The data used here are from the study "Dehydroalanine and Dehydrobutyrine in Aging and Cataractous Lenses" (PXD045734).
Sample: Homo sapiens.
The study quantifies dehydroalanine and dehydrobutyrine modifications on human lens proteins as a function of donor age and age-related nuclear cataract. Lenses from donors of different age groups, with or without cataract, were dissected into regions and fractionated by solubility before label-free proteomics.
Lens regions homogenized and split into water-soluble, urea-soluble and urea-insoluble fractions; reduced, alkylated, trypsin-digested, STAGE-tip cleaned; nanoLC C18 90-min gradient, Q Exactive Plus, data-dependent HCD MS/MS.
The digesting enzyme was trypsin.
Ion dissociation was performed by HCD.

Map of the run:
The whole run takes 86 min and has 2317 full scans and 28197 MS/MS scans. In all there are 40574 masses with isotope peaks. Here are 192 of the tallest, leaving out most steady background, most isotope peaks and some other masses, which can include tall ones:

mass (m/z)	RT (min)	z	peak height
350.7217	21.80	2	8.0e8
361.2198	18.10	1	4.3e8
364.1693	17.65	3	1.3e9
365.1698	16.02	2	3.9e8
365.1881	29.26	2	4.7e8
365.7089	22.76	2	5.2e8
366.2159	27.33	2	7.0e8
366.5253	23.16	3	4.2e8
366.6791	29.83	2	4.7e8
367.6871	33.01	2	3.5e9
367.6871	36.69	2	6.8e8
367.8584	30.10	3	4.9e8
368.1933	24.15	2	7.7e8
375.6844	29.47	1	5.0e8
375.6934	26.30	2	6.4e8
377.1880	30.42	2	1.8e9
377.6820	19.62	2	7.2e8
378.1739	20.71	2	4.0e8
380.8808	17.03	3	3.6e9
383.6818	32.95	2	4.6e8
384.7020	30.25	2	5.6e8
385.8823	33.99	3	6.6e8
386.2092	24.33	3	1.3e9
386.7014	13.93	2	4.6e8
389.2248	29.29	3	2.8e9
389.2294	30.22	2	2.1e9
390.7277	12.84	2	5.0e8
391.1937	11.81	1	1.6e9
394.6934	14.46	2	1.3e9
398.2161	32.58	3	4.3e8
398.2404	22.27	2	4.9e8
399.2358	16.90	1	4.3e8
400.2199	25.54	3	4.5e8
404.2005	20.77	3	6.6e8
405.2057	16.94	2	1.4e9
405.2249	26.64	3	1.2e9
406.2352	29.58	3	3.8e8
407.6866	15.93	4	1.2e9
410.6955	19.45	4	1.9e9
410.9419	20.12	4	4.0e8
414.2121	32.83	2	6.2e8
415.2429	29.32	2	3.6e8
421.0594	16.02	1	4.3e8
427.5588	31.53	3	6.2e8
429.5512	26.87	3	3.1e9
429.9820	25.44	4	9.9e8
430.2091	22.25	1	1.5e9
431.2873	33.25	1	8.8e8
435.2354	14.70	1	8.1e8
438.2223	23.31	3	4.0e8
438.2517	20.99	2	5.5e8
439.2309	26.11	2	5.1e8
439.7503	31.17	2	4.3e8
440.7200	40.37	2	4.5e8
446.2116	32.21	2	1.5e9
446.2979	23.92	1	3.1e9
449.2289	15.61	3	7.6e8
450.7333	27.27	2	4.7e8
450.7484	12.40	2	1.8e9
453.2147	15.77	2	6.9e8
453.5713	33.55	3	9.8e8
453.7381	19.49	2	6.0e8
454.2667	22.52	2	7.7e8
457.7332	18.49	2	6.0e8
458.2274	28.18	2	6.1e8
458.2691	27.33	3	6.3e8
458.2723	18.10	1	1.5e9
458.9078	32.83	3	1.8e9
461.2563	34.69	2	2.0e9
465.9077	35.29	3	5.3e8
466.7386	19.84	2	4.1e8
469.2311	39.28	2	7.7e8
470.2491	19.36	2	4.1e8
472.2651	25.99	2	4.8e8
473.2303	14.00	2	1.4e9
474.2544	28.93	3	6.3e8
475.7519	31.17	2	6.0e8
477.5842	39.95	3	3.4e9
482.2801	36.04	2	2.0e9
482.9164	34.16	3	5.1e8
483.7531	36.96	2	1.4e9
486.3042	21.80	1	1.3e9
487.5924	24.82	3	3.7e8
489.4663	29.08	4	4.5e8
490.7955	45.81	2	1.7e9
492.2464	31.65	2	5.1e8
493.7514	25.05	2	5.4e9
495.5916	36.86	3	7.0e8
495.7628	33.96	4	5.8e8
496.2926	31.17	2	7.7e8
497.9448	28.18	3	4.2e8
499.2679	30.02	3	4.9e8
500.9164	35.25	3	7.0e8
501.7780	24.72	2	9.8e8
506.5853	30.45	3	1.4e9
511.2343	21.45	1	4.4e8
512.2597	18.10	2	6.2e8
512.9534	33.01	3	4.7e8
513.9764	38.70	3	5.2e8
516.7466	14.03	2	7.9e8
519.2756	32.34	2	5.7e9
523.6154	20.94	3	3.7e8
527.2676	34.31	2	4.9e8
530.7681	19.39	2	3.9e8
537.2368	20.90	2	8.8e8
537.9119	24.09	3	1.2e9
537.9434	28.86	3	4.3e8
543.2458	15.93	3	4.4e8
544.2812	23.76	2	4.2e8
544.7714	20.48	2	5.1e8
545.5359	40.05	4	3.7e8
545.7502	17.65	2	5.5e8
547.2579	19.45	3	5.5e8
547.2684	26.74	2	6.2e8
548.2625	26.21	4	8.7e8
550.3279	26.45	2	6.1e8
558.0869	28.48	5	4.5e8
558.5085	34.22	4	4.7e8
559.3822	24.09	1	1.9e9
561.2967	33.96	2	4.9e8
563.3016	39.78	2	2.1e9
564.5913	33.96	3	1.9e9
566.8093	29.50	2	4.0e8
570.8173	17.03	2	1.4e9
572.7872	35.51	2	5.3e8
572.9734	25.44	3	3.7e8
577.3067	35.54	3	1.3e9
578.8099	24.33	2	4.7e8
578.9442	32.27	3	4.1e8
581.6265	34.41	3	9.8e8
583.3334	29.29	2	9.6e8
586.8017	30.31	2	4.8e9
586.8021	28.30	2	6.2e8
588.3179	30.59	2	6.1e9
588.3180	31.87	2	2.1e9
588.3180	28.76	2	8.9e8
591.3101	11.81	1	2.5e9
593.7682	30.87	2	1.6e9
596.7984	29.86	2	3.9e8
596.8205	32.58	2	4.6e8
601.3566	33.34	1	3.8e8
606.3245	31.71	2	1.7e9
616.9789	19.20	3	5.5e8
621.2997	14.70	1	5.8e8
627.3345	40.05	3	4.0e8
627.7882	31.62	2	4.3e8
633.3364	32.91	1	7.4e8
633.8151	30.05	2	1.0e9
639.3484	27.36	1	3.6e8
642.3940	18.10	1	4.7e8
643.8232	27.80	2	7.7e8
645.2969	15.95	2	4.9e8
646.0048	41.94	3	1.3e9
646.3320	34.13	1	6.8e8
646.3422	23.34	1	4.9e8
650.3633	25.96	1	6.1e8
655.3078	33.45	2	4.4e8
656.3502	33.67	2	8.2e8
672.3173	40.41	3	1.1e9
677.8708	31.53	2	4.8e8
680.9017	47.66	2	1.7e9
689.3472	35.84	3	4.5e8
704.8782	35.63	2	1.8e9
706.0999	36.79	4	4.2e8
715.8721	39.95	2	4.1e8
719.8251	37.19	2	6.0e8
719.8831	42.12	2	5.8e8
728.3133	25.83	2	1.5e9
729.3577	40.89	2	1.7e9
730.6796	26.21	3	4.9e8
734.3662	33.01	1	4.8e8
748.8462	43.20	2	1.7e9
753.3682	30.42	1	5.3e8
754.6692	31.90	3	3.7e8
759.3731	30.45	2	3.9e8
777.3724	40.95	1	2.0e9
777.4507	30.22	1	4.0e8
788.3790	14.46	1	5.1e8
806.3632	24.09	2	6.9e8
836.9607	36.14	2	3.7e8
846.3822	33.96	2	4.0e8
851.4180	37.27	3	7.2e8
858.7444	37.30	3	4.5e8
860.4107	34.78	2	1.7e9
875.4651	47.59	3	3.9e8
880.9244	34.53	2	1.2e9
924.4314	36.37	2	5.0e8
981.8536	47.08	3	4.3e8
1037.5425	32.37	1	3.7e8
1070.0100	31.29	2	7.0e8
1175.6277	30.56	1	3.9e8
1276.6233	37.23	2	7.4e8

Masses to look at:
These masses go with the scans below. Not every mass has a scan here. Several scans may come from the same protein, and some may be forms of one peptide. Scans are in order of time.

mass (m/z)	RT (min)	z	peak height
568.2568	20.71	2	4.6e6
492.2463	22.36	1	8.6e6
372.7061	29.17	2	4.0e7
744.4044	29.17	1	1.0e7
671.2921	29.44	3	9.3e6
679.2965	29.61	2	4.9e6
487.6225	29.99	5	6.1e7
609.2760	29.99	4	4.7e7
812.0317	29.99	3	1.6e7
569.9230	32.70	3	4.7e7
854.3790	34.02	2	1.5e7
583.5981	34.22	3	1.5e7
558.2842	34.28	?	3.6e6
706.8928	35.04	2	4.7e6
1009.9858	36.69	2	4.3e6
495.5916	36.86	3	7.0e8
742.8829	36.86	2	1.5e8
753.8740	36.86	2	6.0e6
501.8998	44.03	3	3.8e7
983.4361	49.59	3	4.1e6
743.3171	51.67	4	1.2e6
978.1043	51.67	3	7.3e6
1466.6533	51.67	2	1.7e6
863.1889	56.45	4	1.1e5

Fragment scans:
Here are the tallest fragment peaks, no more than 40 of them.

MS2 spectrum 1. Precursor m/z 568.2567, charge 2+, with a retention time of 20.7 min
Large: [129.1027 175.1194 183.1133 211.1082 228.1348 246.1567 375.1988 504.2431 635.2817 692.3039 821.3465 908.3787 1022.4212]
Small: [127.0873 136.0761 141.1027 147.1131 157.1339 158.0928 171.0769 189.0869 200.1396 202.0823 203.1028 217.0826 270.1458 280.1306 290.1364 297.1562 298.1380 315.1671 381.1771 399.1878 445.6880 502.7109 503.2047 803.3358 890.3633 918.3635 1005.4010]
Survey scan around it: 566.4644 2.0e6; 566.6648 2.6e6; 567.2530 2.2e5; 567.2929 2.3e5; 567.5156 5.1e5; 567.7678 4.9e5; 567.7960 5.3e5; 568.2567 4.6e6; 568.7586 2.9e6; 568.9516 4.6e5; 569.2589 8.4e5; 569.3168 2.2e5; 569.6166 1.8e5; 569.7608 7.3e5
Annotated peaks: 175.1194 is y1 +R | 246.1567 is y2 +A | 375.1988 is y3 +E | 504.2431 is y4 +E | 635.2817 is y5 +M | 692.3039 is y6 +G | 821.3465 is y7 +E | 908.3787 is y8 +S | 1022.4212 is y9 +N | 228.1348 is b2 +LN | 315.1671 is b3 +S | 890.3633 is b8 | 158.0928 is y1-NH3 | 803.3358 is y7-H2O | 445.6880 is y8-H2O++ | 1005.4010 is y9-NH3 | 502.7109 is y9-H2O++ | 503.2047 is y9-NH3++ | 211.1082 is b2-NH3 | 297.1562 is b3-H2O | 298.1380 is b3-NH3 | 200.1396 is a2 | 189.0869 is SE-CO internal | 202.0823 is NS internal | 217.0826 is SE internal
Candidate: LNSEGMEEAR, confident, 99%
Protein: Bisphosphoglycerate mutase (BPGM, P07738)

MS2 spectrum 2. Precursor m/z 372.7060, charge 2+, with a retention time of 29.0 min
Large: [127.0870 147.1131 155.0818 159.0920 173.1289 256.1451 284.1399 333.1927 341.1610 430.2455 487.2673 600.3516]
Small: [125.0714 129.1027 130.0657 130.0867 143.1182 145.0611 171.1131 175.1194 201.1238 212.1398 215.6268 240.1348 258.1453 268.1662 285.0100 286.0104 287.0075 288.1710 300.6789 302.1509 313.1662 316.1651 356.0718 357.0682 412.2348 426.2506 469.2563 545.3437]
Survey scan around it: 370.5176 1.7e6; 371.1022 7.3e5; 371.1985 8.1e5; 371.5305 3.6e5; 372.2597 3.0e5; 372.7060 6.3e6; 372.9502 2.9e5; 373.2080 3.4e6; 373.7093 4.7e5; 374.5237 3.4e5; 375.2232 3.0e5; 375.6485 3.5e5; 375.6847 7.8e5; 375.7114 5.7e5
Annotated peaks: 147.1131 is y1 +K | 333.1927 is y2 +W | 430.2455 is y3 +P | 487.2673 is y4 +G | 600.3516 is y5 +L | 300.6789 is y5++ | 145.0611 is b2 +GS | 258.1453 is b3 +L | 129.1027 is y1-H2O | 130.0867 is y1-NH3 | 316.1651 is y2-NH3 | 412.2348 is y3-H2O | 469.2563 is y4-H2O | 240.1348 is b3-H2O | 127.0870 is GP-CO internal | 143.1182 is LG-CO internal | 155.0818 is GP internal | 171.1131 is LG internal | 173.1289 is SL-CO internal | 201.1238 is SL internal | 256.1451 is PW-CO internal | 268.1662 is LGP internal | 284.1399 is PW internal | 341.1610 is GPW internal | 159.0920 is immonium W
Candidate: GSLGPWK, confident, 99%
Protein: Beta-crystallin A3 (CRYBA1, P05813)

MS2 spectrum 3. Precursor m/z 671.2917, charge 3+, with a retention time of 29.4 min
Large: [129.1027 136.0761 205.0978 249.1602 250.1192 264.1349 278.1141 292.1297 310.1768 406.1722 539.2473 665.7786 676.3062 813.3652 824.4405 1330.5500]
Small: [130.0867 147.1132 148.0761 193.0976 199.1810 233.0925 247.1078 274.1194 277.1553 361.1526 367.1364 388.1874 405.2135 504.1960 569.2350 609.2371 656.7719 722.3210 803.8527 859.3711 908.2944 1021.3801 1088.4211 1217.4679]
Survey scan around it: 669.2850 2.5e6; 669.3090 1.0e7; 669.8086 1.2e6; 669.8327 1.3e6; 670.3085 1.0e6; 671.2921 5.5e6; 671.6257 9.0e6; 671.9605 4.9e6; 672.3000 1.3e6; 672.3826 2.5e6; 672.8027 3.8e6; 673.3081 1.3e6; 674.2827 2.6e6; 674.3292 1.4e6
Annotated peaks: 147.1132 is y1 +K | 310.1768 is y2 +Y | 539.2473 is y5 +GGD | 676.3062 is y6 +H | 813.3652 is y7 +H | 1088.4211 is y9 +C(+57.02)D | 1217.4679 is y10 +E | 609.2371 is y10++ | 1330.5500 is y11 +L | 665.7786 is y11++ | 722.3210 is y12++ +I | 803.8527 is y13++ +Y | 278.1141 is b2 +(+57.02)-GY | 406.1722 is b3 +Q | 569.2350 is b4 +Y | 129.1027 is y1-H2O | 130.0867 is y1-NH3 | 656.7719 is y11-H2O++ | 859.3711 is y14-NH3++ | 250.1192 is a2 | 249.1602 is YI-CO internal | 264.1349 is YQ-CO internal | 277.1553 is YI internal | 292.1297 is YQ internal | 367.1364 is HGGD internal | 405.2135 is QYI internal | 136.0761 is immonium Y
Candidate: (+57.02)-GYQYILEC(+57.02)DHHGGDYK, leaning, 70%
Protein: Beta-crystallin A3 (CRYBA1, P05813), if the peptide is right

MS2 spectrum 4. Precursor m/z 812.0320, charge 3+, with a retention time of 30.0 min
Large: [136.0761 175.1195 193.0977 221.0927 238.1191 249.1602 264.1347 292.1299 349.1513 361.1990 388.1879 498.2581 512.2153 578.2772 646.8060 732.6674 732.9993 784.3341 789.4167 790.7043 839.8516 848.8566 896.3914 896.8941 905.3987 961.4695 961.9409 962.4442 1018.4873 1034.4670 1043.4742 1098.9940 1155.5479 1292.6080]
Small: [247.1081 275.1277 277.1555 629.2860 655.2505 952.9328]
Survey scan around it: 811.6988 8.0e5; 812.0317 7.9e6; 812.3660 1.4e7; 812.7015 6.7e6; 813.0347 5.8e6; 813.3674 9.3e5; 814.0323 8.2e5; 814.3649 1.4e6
Annotated peaks: 175.1195 is y1 +R | 361.1990 is y2 +W | 498.2581 is y3 +H | 789.4167 is y5 +YK | 961.4695 is y7 +GD | 1018.4873 is y8 +G | 1155.5479 is y9 +H | 578.2772 is y9++ | 1292.6080 is y10 +H | 646.8060 is y10++ | 784.3341 is y12++ +C(+57.02)D | 848.8566 is y13++ +E | 905.3987 is y14++ +L | 961.9409 is y15++ +I | 1043.4742 is y16++ +Y | 221.0927 is b2 +GY | 349.1513 is b3 +Q | 512.2153 is b4 +Y | 839.8516 is y13-H2O++ | 896.3914 is y14-H2O++ | 896.8941 is y14-NH3++ | 952.9328 is y15-H2O++ | 1034.4670 is y16-H2O++ | 1098.9940 is y17-NH3++ | 193.0977 is a2 | 249.1602 is YI-CO internal | 264.1347 is YQ-CO internal | 275.1277 is HH internal | 277.1555 is YI internal | 292.1299 is YQ internal | 136.0761 is immonium Y | 962.4442 is y15++ isotope
Candidate: GYQYILEC(+57.02)DHHGGDYKHWR, confident, 99%
Protein: Beta-crystallin A3 (CRYBA1, P05813)

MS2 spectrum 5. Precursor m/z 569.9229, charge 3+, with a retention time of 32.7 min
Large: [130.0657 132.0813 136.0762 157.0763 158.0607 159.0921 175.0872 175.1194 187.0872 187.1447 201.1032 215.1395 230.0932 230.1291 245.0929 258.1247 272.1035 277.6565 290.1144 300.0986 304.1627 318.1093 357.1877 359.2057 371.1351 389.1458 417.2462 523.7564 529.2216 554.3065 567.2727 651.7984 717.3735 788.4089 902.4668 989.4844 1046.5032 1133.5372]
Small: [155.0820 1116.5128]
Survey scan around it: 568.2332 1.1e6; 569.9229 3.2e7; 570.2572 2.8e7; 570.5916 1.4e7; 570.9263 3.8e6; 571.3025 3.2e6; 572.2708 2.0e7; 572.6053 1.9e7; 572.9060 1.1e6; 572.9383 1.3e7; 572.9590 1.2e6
Annotated peaks: 175.1194 is y1 +R | 304.1627 is y2 +E | 417.2462 is y3 +I | 554.3065 is y4 +H | 277.6565 is y4++ | 717.3735 is y5 +Y | 788.4089 is y6 +A | 989.4844 is y8 +SN | 1046.5032 is y9 +G | 523.7564 is y9++ | 1133.5372 is y10 +S | 567.2727 is y10++ | 318.1093 is b2 +W(+15.99)D | 389.1458 is b3 +A | 1116.5128 is y10-NH3 | 651.7984 is y11-NH3++ | 300.0986 is b2-H2O | 371.1351 is b3-H2O | 175.0872 is a1 | 290.1144 is a2 | 230.1291 is AW-CO internal | 258.1247 is AW internal | 136.0762 is immonium Y | 159.0921 is immonium W
Candidate: W(+15.99)DAWSGSNAYHIER, leaning, 65%
Protein: Beta-crystallin A3 (CRYBA1, P05813), if the peptide is right

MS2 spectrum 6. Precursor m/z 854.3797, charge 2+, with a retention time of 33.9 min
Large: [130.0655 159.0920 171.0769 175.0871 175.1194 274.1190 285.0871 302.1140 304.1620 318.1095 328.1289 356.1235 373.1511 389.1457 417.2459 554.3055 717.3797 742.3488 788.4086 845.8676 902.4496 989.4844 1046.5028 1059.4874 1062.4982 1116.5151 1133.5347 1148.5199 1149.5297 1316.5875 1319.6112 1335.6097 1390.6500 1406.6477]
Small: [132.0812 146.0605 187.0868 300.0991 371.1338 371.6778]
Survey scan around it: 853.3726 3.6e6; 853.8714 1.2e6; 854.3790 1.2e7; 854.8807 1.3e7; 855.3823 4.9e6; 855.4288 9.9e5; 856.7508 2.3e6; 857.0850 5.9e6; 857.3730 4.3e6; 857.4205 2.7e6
Annotated peaks: 175.1194 is y1 +R | 304.1620 is y2 +E | 417.2459 is y3 +I | 554.3055 is y4 +H | 788.4086 is y6 +AY | 902.4496 is y7 +N | 989.4844 is y8 +S | 1046.5028 is y9 +G | 1133.5347 is y10 +S | 1335.6097 is y11 +W(+15.99) | 1406.6477 is y12 +A | 302.1140 is b2 +WD | 373.1511 is b3 +A | 1116.5151 is y10-NH3 | 274.1190 is a2 | 845.8676 is prec-NH3++ | 389.1457 is DAW(+15.99) internal | 159.0920 is immonium W
Candidate: WDAW(+15.99)SGSNAYHIER, leaning, 75%
Protein: Beta-crystallin A3 (CRYBA1, P05813), if the peptide is right

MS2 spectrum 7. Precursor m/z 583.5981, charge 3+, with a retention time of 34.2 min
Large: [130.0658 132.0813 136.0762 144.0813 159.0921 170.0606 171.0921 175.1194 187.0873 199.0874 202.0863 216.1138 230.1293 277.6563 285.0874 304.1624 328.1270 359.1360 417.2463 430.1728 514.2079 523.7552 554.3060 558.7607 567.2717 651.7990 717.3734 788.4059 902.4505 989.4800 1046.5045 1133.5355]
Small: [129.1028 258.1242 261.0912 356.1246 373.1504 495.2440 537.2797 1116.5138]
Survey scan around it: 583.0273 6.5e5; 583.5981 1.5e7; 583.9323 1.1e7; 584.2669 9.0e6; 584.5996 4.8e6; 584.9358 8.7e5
Annotated peaks: 175.1194 is y1 +R | 304.1624 is y2 +E | 417.2463 is y3 +I | 554.3060 is y4 +H | 277.6563 is y4++ | 717.3734 is y5 +Y | 788.4059 is y6 +A | 902.4505 is y7 +N | 989.4800 is y8 +S | 495.2440 is y8++ | 1046.5045 is y9 +G | 523.7552 is y9++ | 1133.5355 is y10 +S | 567.2717 is y10++ | 359.1360 is b2 +(+57.02)-WD | 430.1728 is b3 +A | 537.2797 is y4-NH3 | 1116.5138 is y10-NH3 | 558.7607 is y10-NH3++ | 651.7990 is y11-NH3++ | 216.1138 is a1 | 230.1293 is AW-CO internal | 258.1242 is AW internal | 373.1504 is DAW internal | 136.0762 is immonium Y | 159.0921 is immonium W
Candidate: (+57.02)-WDAWSGSNAYHIER, tentative, 45%; or WD(+57.02)AWSGSNAYHIER, doubtful, 25%
Protein: Beta-crystallin A3 (CRYBA1, P05813), if the peptide is right

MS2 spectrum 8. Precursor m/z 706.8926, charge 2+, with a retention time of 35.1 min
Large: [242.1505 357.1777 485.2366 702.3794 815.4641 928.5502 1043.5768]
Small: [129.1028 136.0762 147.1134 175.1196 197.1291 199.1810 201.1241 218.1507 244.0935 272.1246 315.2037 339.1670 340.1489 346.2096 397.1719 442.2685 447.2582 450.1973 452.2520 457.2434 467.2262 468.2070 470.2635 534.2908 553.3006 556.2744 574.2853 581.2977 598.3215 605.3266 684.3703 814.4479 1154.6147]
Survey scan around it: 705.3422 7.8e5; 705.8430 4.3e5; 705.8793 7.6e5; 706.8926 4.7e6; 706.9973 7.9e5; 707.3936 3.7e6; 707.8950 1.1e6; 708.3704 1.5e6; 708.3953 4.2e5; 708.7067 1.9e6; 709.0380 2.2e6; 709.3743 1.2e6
Annotated peaks: 147.1134 is y1 +K | 218.1507 is y2 +A | 346.2096 is y4 +GA | 447.2582 is y5 +T | 534.2908 is y6 +S | 605.3266 is y7 +A | 702.3794 is y8 +P | 815.4641 is y9 +I | 928.5502 is y10 +I | 1043.5768 is y11 +N(+0.98) | 242.1505 is b3 +GAL | 485.2366 is b5 +QN(+0.98) | 598.3215 is b6 +I | 129.1028 is y1-H2O | 201.1241 is y2-NH3 | 684.3703 is y8-H2O | 1154.6147 is y12-NH3 | 467.2262 is b5-H2O | 468.2070 is b5-NH3 | 581.2977 is b6-NH3 | 457.2434 is a5 | 244.0935 is QN(+0.98) internal | 357.1777 is LQN(+0.98) internal | 470.2635 is LQN(+0.98)I internal
Candidate: GALQN(+0.98)IIPASTGAAK, confident, 99%
Protein: Glyceraldehyde-3-phosphate dehydrogenase (GAPDH, P04406)

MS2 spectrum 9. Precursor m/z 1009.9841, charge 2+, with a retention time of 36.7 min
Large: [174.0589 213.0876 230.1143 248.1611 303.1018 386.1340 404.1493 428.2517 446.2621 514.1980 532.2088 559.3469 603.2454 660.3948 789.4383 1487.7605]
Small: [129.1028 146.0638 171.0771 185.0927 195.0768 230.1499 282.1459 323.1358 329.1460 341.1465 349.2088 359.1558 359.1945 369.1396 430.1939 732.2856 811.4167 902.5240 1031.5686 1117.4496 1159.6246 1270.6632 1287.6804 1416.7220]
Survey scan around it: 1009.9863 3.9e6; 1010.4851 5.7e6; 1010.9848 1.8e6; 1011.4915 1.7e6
Annotated peaks: 248.1611 is y2 +TK | 349.2088 is y3 +T | 446.2621 is y4 +P | 559.3469 is y5 +L | 660.3948 is y6 +T | 789.4383 is y7 +E | 902.5240 is y8 +L | 1031.5686 is y9 +E | 1159.6246 is y10 +Q | 1287.6804 is y11 +Q | 1416.7220 is y12 +E | 1487.7605 is y13 +A | 174.0589 is b1 +(+42.01)-M | 303.1018 is b2 +E | 404.1493 is b3 +T | 532.2088 is b4 +Q | 603.2454 is b5 +A | 732.2856 is b6 +E | 1117.4496 is b9 +QQE | 129.1028 is y1-H2O | 230.1499 is y2-H2O | 428.2517 is y4-H2O | 1270.6632 is y11-NH3 | 514.1980 is b4-H2O | 146.0638 is a1 | 230.1143 is TQ internal | 329.1460 is QAE internal | 341.1465 is ETQ-H2O internal | 359.1558 is ETQ internal | 430.1939 is ETQA internal
Candidate: (+42.01)-METQAEQQELETLPTTK, confident, 99%
Protein: Beta-crystallin A3 (CRYBA1, P05813)

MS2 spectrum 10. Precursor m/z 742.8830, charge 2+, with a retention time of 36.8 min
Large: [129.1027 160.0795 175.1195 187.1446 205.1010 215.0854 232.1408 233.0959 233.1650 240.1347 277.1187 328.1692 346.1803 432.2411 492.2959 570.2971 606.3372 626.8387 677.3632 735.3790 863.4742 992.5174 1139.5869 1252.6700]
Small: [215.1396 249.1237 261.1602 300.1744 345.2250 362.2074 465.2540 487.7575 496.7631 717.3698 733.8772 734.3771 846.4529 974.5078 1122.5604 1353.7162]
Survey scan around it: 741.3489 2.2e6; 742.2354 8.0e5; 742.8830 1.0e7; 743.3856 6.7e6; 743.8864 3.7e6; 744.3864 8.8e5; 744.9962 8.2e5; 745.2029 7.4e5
Annotated peaks: 175.1195 is y1 +R | 232.1408 is y2 +G | 345.2250 is y3 +I | 492.2959 is y4 +F | 606.3372 is y5 +N | 735.3790 is y6 +E | 863.4742 is y7 +K | 432.2411 is y7++ | 992.5174 is y8 +E | 496.7631 is y8++ | 1139.5869 is y9 +F | 570.2971 is y9++ | 1252.6700 is y10 +I | 626.8387 is y10++ | 1353.7162 is y11 +T | 677.3632 is y11++ | 233.0959 is b2 +MT | 346.1803 is b3 +I | 717.3698 is y6-H2O | 846.4529 is y7-NH3 | 974.5078 is y8-H2O | 487.7575 is y8-H2O++ | 1122.5604 is y9-NH3 | 215.0854 is b2-H2O | 328.1692 is b3-H2O | 205.1010 is a2 | 733.8772 is prec-H2O++ | 734.3771 is prec-NH3++ | 187.1446 is TI-CO internal | 215.1396 is TI internal | 233.1650 is IF-CO internal | 249.1237 is FE-CO internal | 261.1602 is IF internal | 277.1187 is FE internal | 362.2074 is TIF internal
Candidate: MTIFEKENFIGR, confident, 99%
Protein: Beta-crystallin A3 (CRYBA1, P05813)

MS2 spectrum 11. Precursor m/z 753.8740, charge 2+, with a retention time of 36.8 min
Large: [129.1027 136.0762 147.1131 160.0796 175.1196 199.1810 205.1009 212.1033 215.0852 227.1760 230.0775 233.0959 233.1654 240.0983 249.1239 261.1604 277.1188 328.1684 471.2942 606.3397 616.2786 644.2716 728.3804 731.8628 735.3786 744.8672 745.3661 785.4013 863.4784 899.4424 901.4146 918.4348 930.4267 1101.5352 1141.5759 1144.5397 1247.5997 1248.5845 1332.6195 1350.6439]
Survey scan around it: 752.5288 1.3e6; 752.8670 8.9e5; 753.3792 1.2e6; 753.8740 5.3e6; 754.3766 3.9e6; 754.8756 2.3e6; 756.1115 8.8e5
Annotated peaks: 175.1196 is y1 +R | 606.3397 is y5 | 735.3786 is y6 +E | 863.4784 is y7 +K | 233.0959 is b2 +MT | 644.2716 is b5 +IFE(+21.98) | 901.4146 is b7 +KE | 1332.6195 is b11 | 1144.5397 is y9-NH3 | 215.0852 is b2-H2O | 328.1684 is b3-H2O | 205.1009 is a2 | 616.2786 is a5 | 744.8672 is prec-H2O++ | 745.3661 is prec-NH3++
Candidate: MTIFEKENFIGR + a sodium ion in place of a proton (+21.982 Da) (site open), tentative, 40%
Protein: Beta-crystallin A3 (CRYBA1, P05813), if the peptide is right

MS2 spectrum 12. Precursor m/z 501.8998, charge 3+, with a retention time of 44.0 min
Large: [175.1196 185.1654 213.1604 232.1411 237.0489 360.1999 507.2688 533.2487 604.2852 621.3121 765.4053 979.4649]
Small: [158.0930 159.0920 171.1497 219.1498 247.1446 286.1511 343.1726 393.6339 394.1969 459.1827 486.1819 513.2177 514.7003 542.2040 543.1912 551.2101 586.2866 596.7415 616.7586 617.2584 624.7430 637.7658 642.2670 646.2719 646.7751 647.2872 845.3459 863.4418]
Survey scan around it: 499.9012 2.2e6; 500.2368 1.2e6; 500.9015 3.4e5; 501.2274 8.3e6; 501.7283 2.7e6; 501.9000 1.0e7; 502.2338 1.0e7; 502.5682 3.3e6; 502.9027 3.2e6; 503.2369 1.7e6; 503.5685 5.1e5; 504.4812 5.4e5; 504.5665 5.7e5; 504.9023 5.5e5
Annotated peaks: none made
Candidate: not identified

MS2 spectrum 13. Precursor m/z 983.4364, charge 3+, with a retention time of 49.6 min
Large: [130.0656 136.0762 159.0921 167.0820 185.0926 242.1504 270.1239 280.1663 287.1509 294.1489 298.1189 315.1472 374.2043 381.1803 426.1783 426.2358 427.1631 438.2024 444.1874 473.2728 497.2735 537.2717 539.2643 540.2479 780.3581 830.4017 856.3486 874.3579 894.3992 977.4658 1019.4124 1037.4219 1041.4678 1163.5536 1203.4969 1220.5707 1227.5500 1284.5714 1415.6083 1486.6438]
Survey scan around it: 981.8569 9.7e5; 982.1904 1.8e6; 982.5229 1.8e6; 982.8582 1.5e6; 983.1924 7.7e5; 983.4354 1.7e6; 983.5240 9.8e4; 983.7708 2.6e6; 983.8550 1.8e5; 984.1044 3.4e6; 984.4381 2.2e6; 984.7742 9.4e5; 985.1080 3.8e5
Annotated peaks: 294.1489 is y2 +M(+15.99)K | 381.1803 is y3 +S | 438.2024 is y4 +G | 537.2717 is y5 +V | 780.3581 is y7 +NE | 894.3992 is y8 +N | 1041.4678 is y9 +F | 1227.5500 is y10 +W | 1284.5714 is y11 +G | 1415.6083 is y12 +M | 1486.6438 is y13 +A | 315.1472 is b2 +QW | 444.1874 is b3 +E | 874.3579 is b7 | 1037.4219 is b8 +Y | 374.2043 is y4-CH4SO | 473.2728 is y5-CH4SO | 830.4017 is y8-CH4SO | 977.4658 is y9-CH4SO | 1163.5536 is y10-CH4SO | 1220.5707 is y11-CH4SO | 298.1189 is b2-NH3 | 426.1783 is b3-H2O | 427.1631 is b3-NH3 | 539.2643 is b4-H2O | 540.2479 is b4-NH3 | 856.3486 is b7-H2O | 1019.4124 is b8-H2O | 1203.4969 is b10-H2O | 287.1509 is a2 | 167.0820 is PS-H2O internal | 185.0926 is PS internal | 242.1504 is LQ internal | 426.2358 is PSLQ internal | 497.2735 is PSLQA internal | 136.0762 is immonium Y | 159.0921 is immonium W
Candidate: QWEISDDYPSLQAMGWFNNEVGSM(+15.99)K, confident, 99%
Protein: Beta-crystallin A3 (CRYBA1, P05813)

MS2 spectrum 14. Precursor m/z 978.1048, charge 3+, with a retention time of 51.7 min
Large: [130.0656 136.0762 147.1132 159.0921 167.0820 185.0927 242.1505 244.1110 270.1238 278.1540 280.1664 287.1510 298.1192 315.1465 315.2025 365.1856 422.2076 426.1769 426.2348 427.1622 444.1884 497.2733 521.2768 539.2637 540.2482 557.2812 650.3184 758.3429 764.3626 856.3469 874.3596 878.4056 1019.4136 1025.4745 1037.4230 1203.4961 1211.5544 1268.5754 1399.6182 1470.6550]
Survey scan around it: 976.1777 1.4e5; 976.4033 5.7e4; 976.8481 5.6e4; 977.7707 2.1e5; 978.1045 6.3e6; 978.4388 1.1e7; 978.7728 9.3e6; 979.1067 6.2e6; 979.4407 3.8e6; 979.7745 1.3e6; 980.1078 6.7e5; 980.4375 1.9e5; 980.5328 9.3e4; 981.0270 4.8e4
Relative to scan 13, the neutral mass is about 15.99 Da lighter. Recurring here: scan 13's b2, b3, b7 and b8. Shifted by that mass: scan 13's y2 to 278.1540, y3 to 365.1856, y4 to 422.2076, y5 to 521.2768, y7 to 764.3626.
Annotated peaks: 147.1132 is y1 +K | 278.1540 is y2 +M | 365.1856 is y3 +S | 422.2076 is y4 +G | 521.2768 is y5 +V | 650.3184 is y6 +E | 764.3626 is y7 +N | 878.4056 is y8 +N | 1025.4745 is y9 +F | 1211.5544 is y10 +W | 1268.5754 is y11 +G | 1399.6182 is y12 +M | 1470.6550 is y13 +A | 315.1465 is b2 +QW | 444.1884 is b3 +E | 874.3596 is b7 | 1037.4230 is b8 +Y | 298.1192 is b2-NH3 | 426.1769 is b3-H2O | 427.1622 is b3-NH3 | 539.2637 is b4-H2O | 540.2482 is b4-NH3 | 856.3469 is b7-H2O | 1019.4136 is b8-H2O | 1203.4961 is b10-H2O | 287.1510 is a2 | 167.0820 is PS-H2O internal | 185.0927 is PS internal | 242.1505 is LQ internal | 244.1110 is GW internal | 426.2348 is PSLQ internal | 497.2733 is PSLQA internal | 136.0762 is immonium Y | 159.0921 is immonium W
Candidate: QWEISDDYPSLQAMGWFNNEVGSMK, confident, 99%
Protein: Beta-crystallin A3 (CRYBA1, P05813)

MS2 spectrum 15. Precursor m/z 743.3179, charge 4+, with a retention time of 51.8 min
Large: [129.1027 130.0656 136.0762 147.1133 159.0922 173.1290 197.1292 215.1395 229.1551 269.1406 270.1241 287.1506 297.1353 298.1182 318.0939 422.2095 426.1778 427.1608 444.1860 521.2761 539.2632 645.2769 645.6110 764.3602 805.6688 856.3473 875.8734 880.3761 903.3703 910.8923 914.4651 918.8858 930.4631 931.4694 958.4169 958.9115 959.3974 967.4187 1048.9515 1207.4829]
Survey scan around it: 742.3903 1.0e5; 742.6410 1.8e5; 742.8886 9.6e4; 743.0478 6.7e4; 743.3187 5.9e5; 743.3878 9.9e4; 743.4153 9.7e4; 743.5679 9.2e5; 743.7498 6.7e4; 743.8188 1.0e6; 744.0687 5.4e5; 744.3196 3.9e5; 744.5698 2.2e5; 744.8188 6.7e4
Annotated peaks: 147.1133 is y1 +K | 422.2095 is y4 +GSM | 521.2761 is y5 +V | 918.8858 is y16++ | 967.4187 is y17++ +P | 1048.9515 is y18++ +Y | 1207.4829 is y21++ +SDD | 444.1860 is b3 +QWE | 129.1027 is y1-H2O | 958.4169 is y17-H2O++ | 958.9115 is y17-NH3++ | 297.1353 is b2-H2O | 298.1182 is b2-NH3 | 426.1778 is b3-H2O | 427.1608 is b3-NH3 | 539.2632 is b4-H2O | 856.3473 is b7-H2O | 287.1506 is a2 | 318.0939 is SDD internal | 136.0762 is immonium Y | 159.0922 is immonium W
Candidate: QWEISDDYPSLQAMGWFNNEVGSMK + a potassium ion in place of a proton (+37.956 Da) (site open), tentative, 40%
Protein: Beta-crystallin A3 (CRYBA1, P05813), if the peptide is right

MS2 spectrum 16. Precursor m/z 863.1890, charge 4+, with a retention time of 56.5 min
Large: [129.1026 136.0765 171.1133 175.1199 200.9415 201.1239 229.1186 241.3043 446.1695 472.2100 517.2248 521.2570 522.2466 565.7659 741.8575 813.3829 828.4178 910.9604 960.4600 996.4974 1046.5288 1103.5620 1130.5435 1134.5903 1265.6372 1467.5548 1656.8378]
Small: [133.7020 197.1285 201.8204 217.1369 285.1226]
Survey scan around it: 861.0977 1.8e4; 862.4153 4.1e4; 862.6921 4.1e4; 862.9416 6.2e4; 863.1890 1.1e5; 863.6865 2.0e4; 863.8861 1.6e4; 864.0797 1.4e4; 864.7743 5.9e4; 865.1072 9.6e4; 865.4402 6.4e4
Annotated peaks: 175.1199 is y1 +R | 1134.5903 is y9 | 1265.6372 is y10 +M | 828.4178 is y14++ | 960.4600 is y16++ +TY | 1046.5288 is y18++ +TA | 229.1186 is b2 +DL | 517.2248 is b6 | 1130.5435 is b13 | 201.1239 is a2 | 171.1133 is LG internal | 197.1285 is PV internal | 522.2466 is PVGHM internal | 136.0765 is immonium Y
Candidate: DLGGSSAATEAVAILTATYPVGHMPYGWLTEIR with an M+2 precursor, fairly confident, 90%
Protein: Mineralization regulator ANKH (ANKH, Q9HCJ1)

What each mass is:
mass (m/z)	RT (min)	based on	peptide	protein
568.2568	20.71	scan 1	LNSEGMEEAR	BPGM
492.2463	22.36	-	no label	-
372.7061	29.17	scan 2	GSLGPWK	CRYBA1
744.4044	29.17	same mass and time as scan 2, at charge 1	GSLGPWK	CRYBA1
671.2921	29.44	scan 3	(+57.02)-GYQYILEC(+57.02)DHHGGDYK (uncertain)	CRYBA1, if the peptide is right
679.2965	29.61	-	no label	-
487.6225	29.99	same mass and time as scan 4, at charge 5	GYQYILEC(+57.02)DHHGGDYKHWR	CRYBA1
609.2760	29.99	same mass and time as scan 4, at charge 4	GYQYILEC(+57.02)DHHGGDYKHWR	CRYBA1
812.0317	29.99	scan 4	GYQYILEC(+57.02)DHHGGDYKHWR	CRYBA1
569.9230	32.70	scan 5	W(+15.99)DAWSGSNAYHIER (uncertain)	CRYBA1, if the peptide is right
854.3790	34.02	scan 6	WDAW(+15.99)SGSNAYHIER (uncertain)	CRYBA1, if the peptide is right
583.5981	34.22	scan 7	(+57.02)-WDAWSGSNAYHIER (only a guess)	CRYBA1, if the peptide is right
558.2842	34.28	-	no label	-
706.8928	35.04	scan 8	GALQN(+0.98)IIPASTGAAK	GAPDH
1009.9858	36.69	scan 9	(+42.01)-METQAEQQELETLPTTK	CRYBA1
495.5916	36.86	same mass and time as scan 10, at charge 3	MTIFEKENFIGR	CRYBA1
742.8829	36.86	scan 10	MTIFEKENFIGR	CRYBA1
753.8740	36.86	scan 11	MTIFEKENFIGR and a sodium ion in place of a proton (+21.982 Da), position not fixed by the fragments (only a guess)	CRYBA1, if the peptide is right
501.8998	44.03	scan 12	no label	-
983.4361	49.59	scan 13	QWEISDDYPSLQAMGWFNNEVGSM(+15.99)K	CRYBA1
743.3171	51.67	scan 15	QWEISDDYPSLQAMGWFNNEVGSMK with a potassium ion in place of a proton (+37.956 Da); the site is not settled (only a guess)	CRYBA1, if the peptide is right
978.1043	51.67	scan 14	QWEISDDYPSLQAMGWFNNEVGSMK	CRYBA1
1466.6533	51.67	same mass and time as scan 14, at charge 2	QWEISDDYPSLQAMGWFNNEVGSMK	CRYBA1
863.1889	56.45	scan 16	DLGGSSAATEAVAILTATYPVGHMPYGWLTEIR with an M+2 precursor	ANKH

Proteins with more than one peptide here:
- Scans 2, 4, 9, 10, 13 and 14: 5 peptides of Beta-crystallin A3 (CRYBA1, P05813). These scans cover residues 1-17, 26-32, 126-162 and 178-196 of its 215 residues. Scans 3, 5, 6, 7, 11 and 15 may belong here too.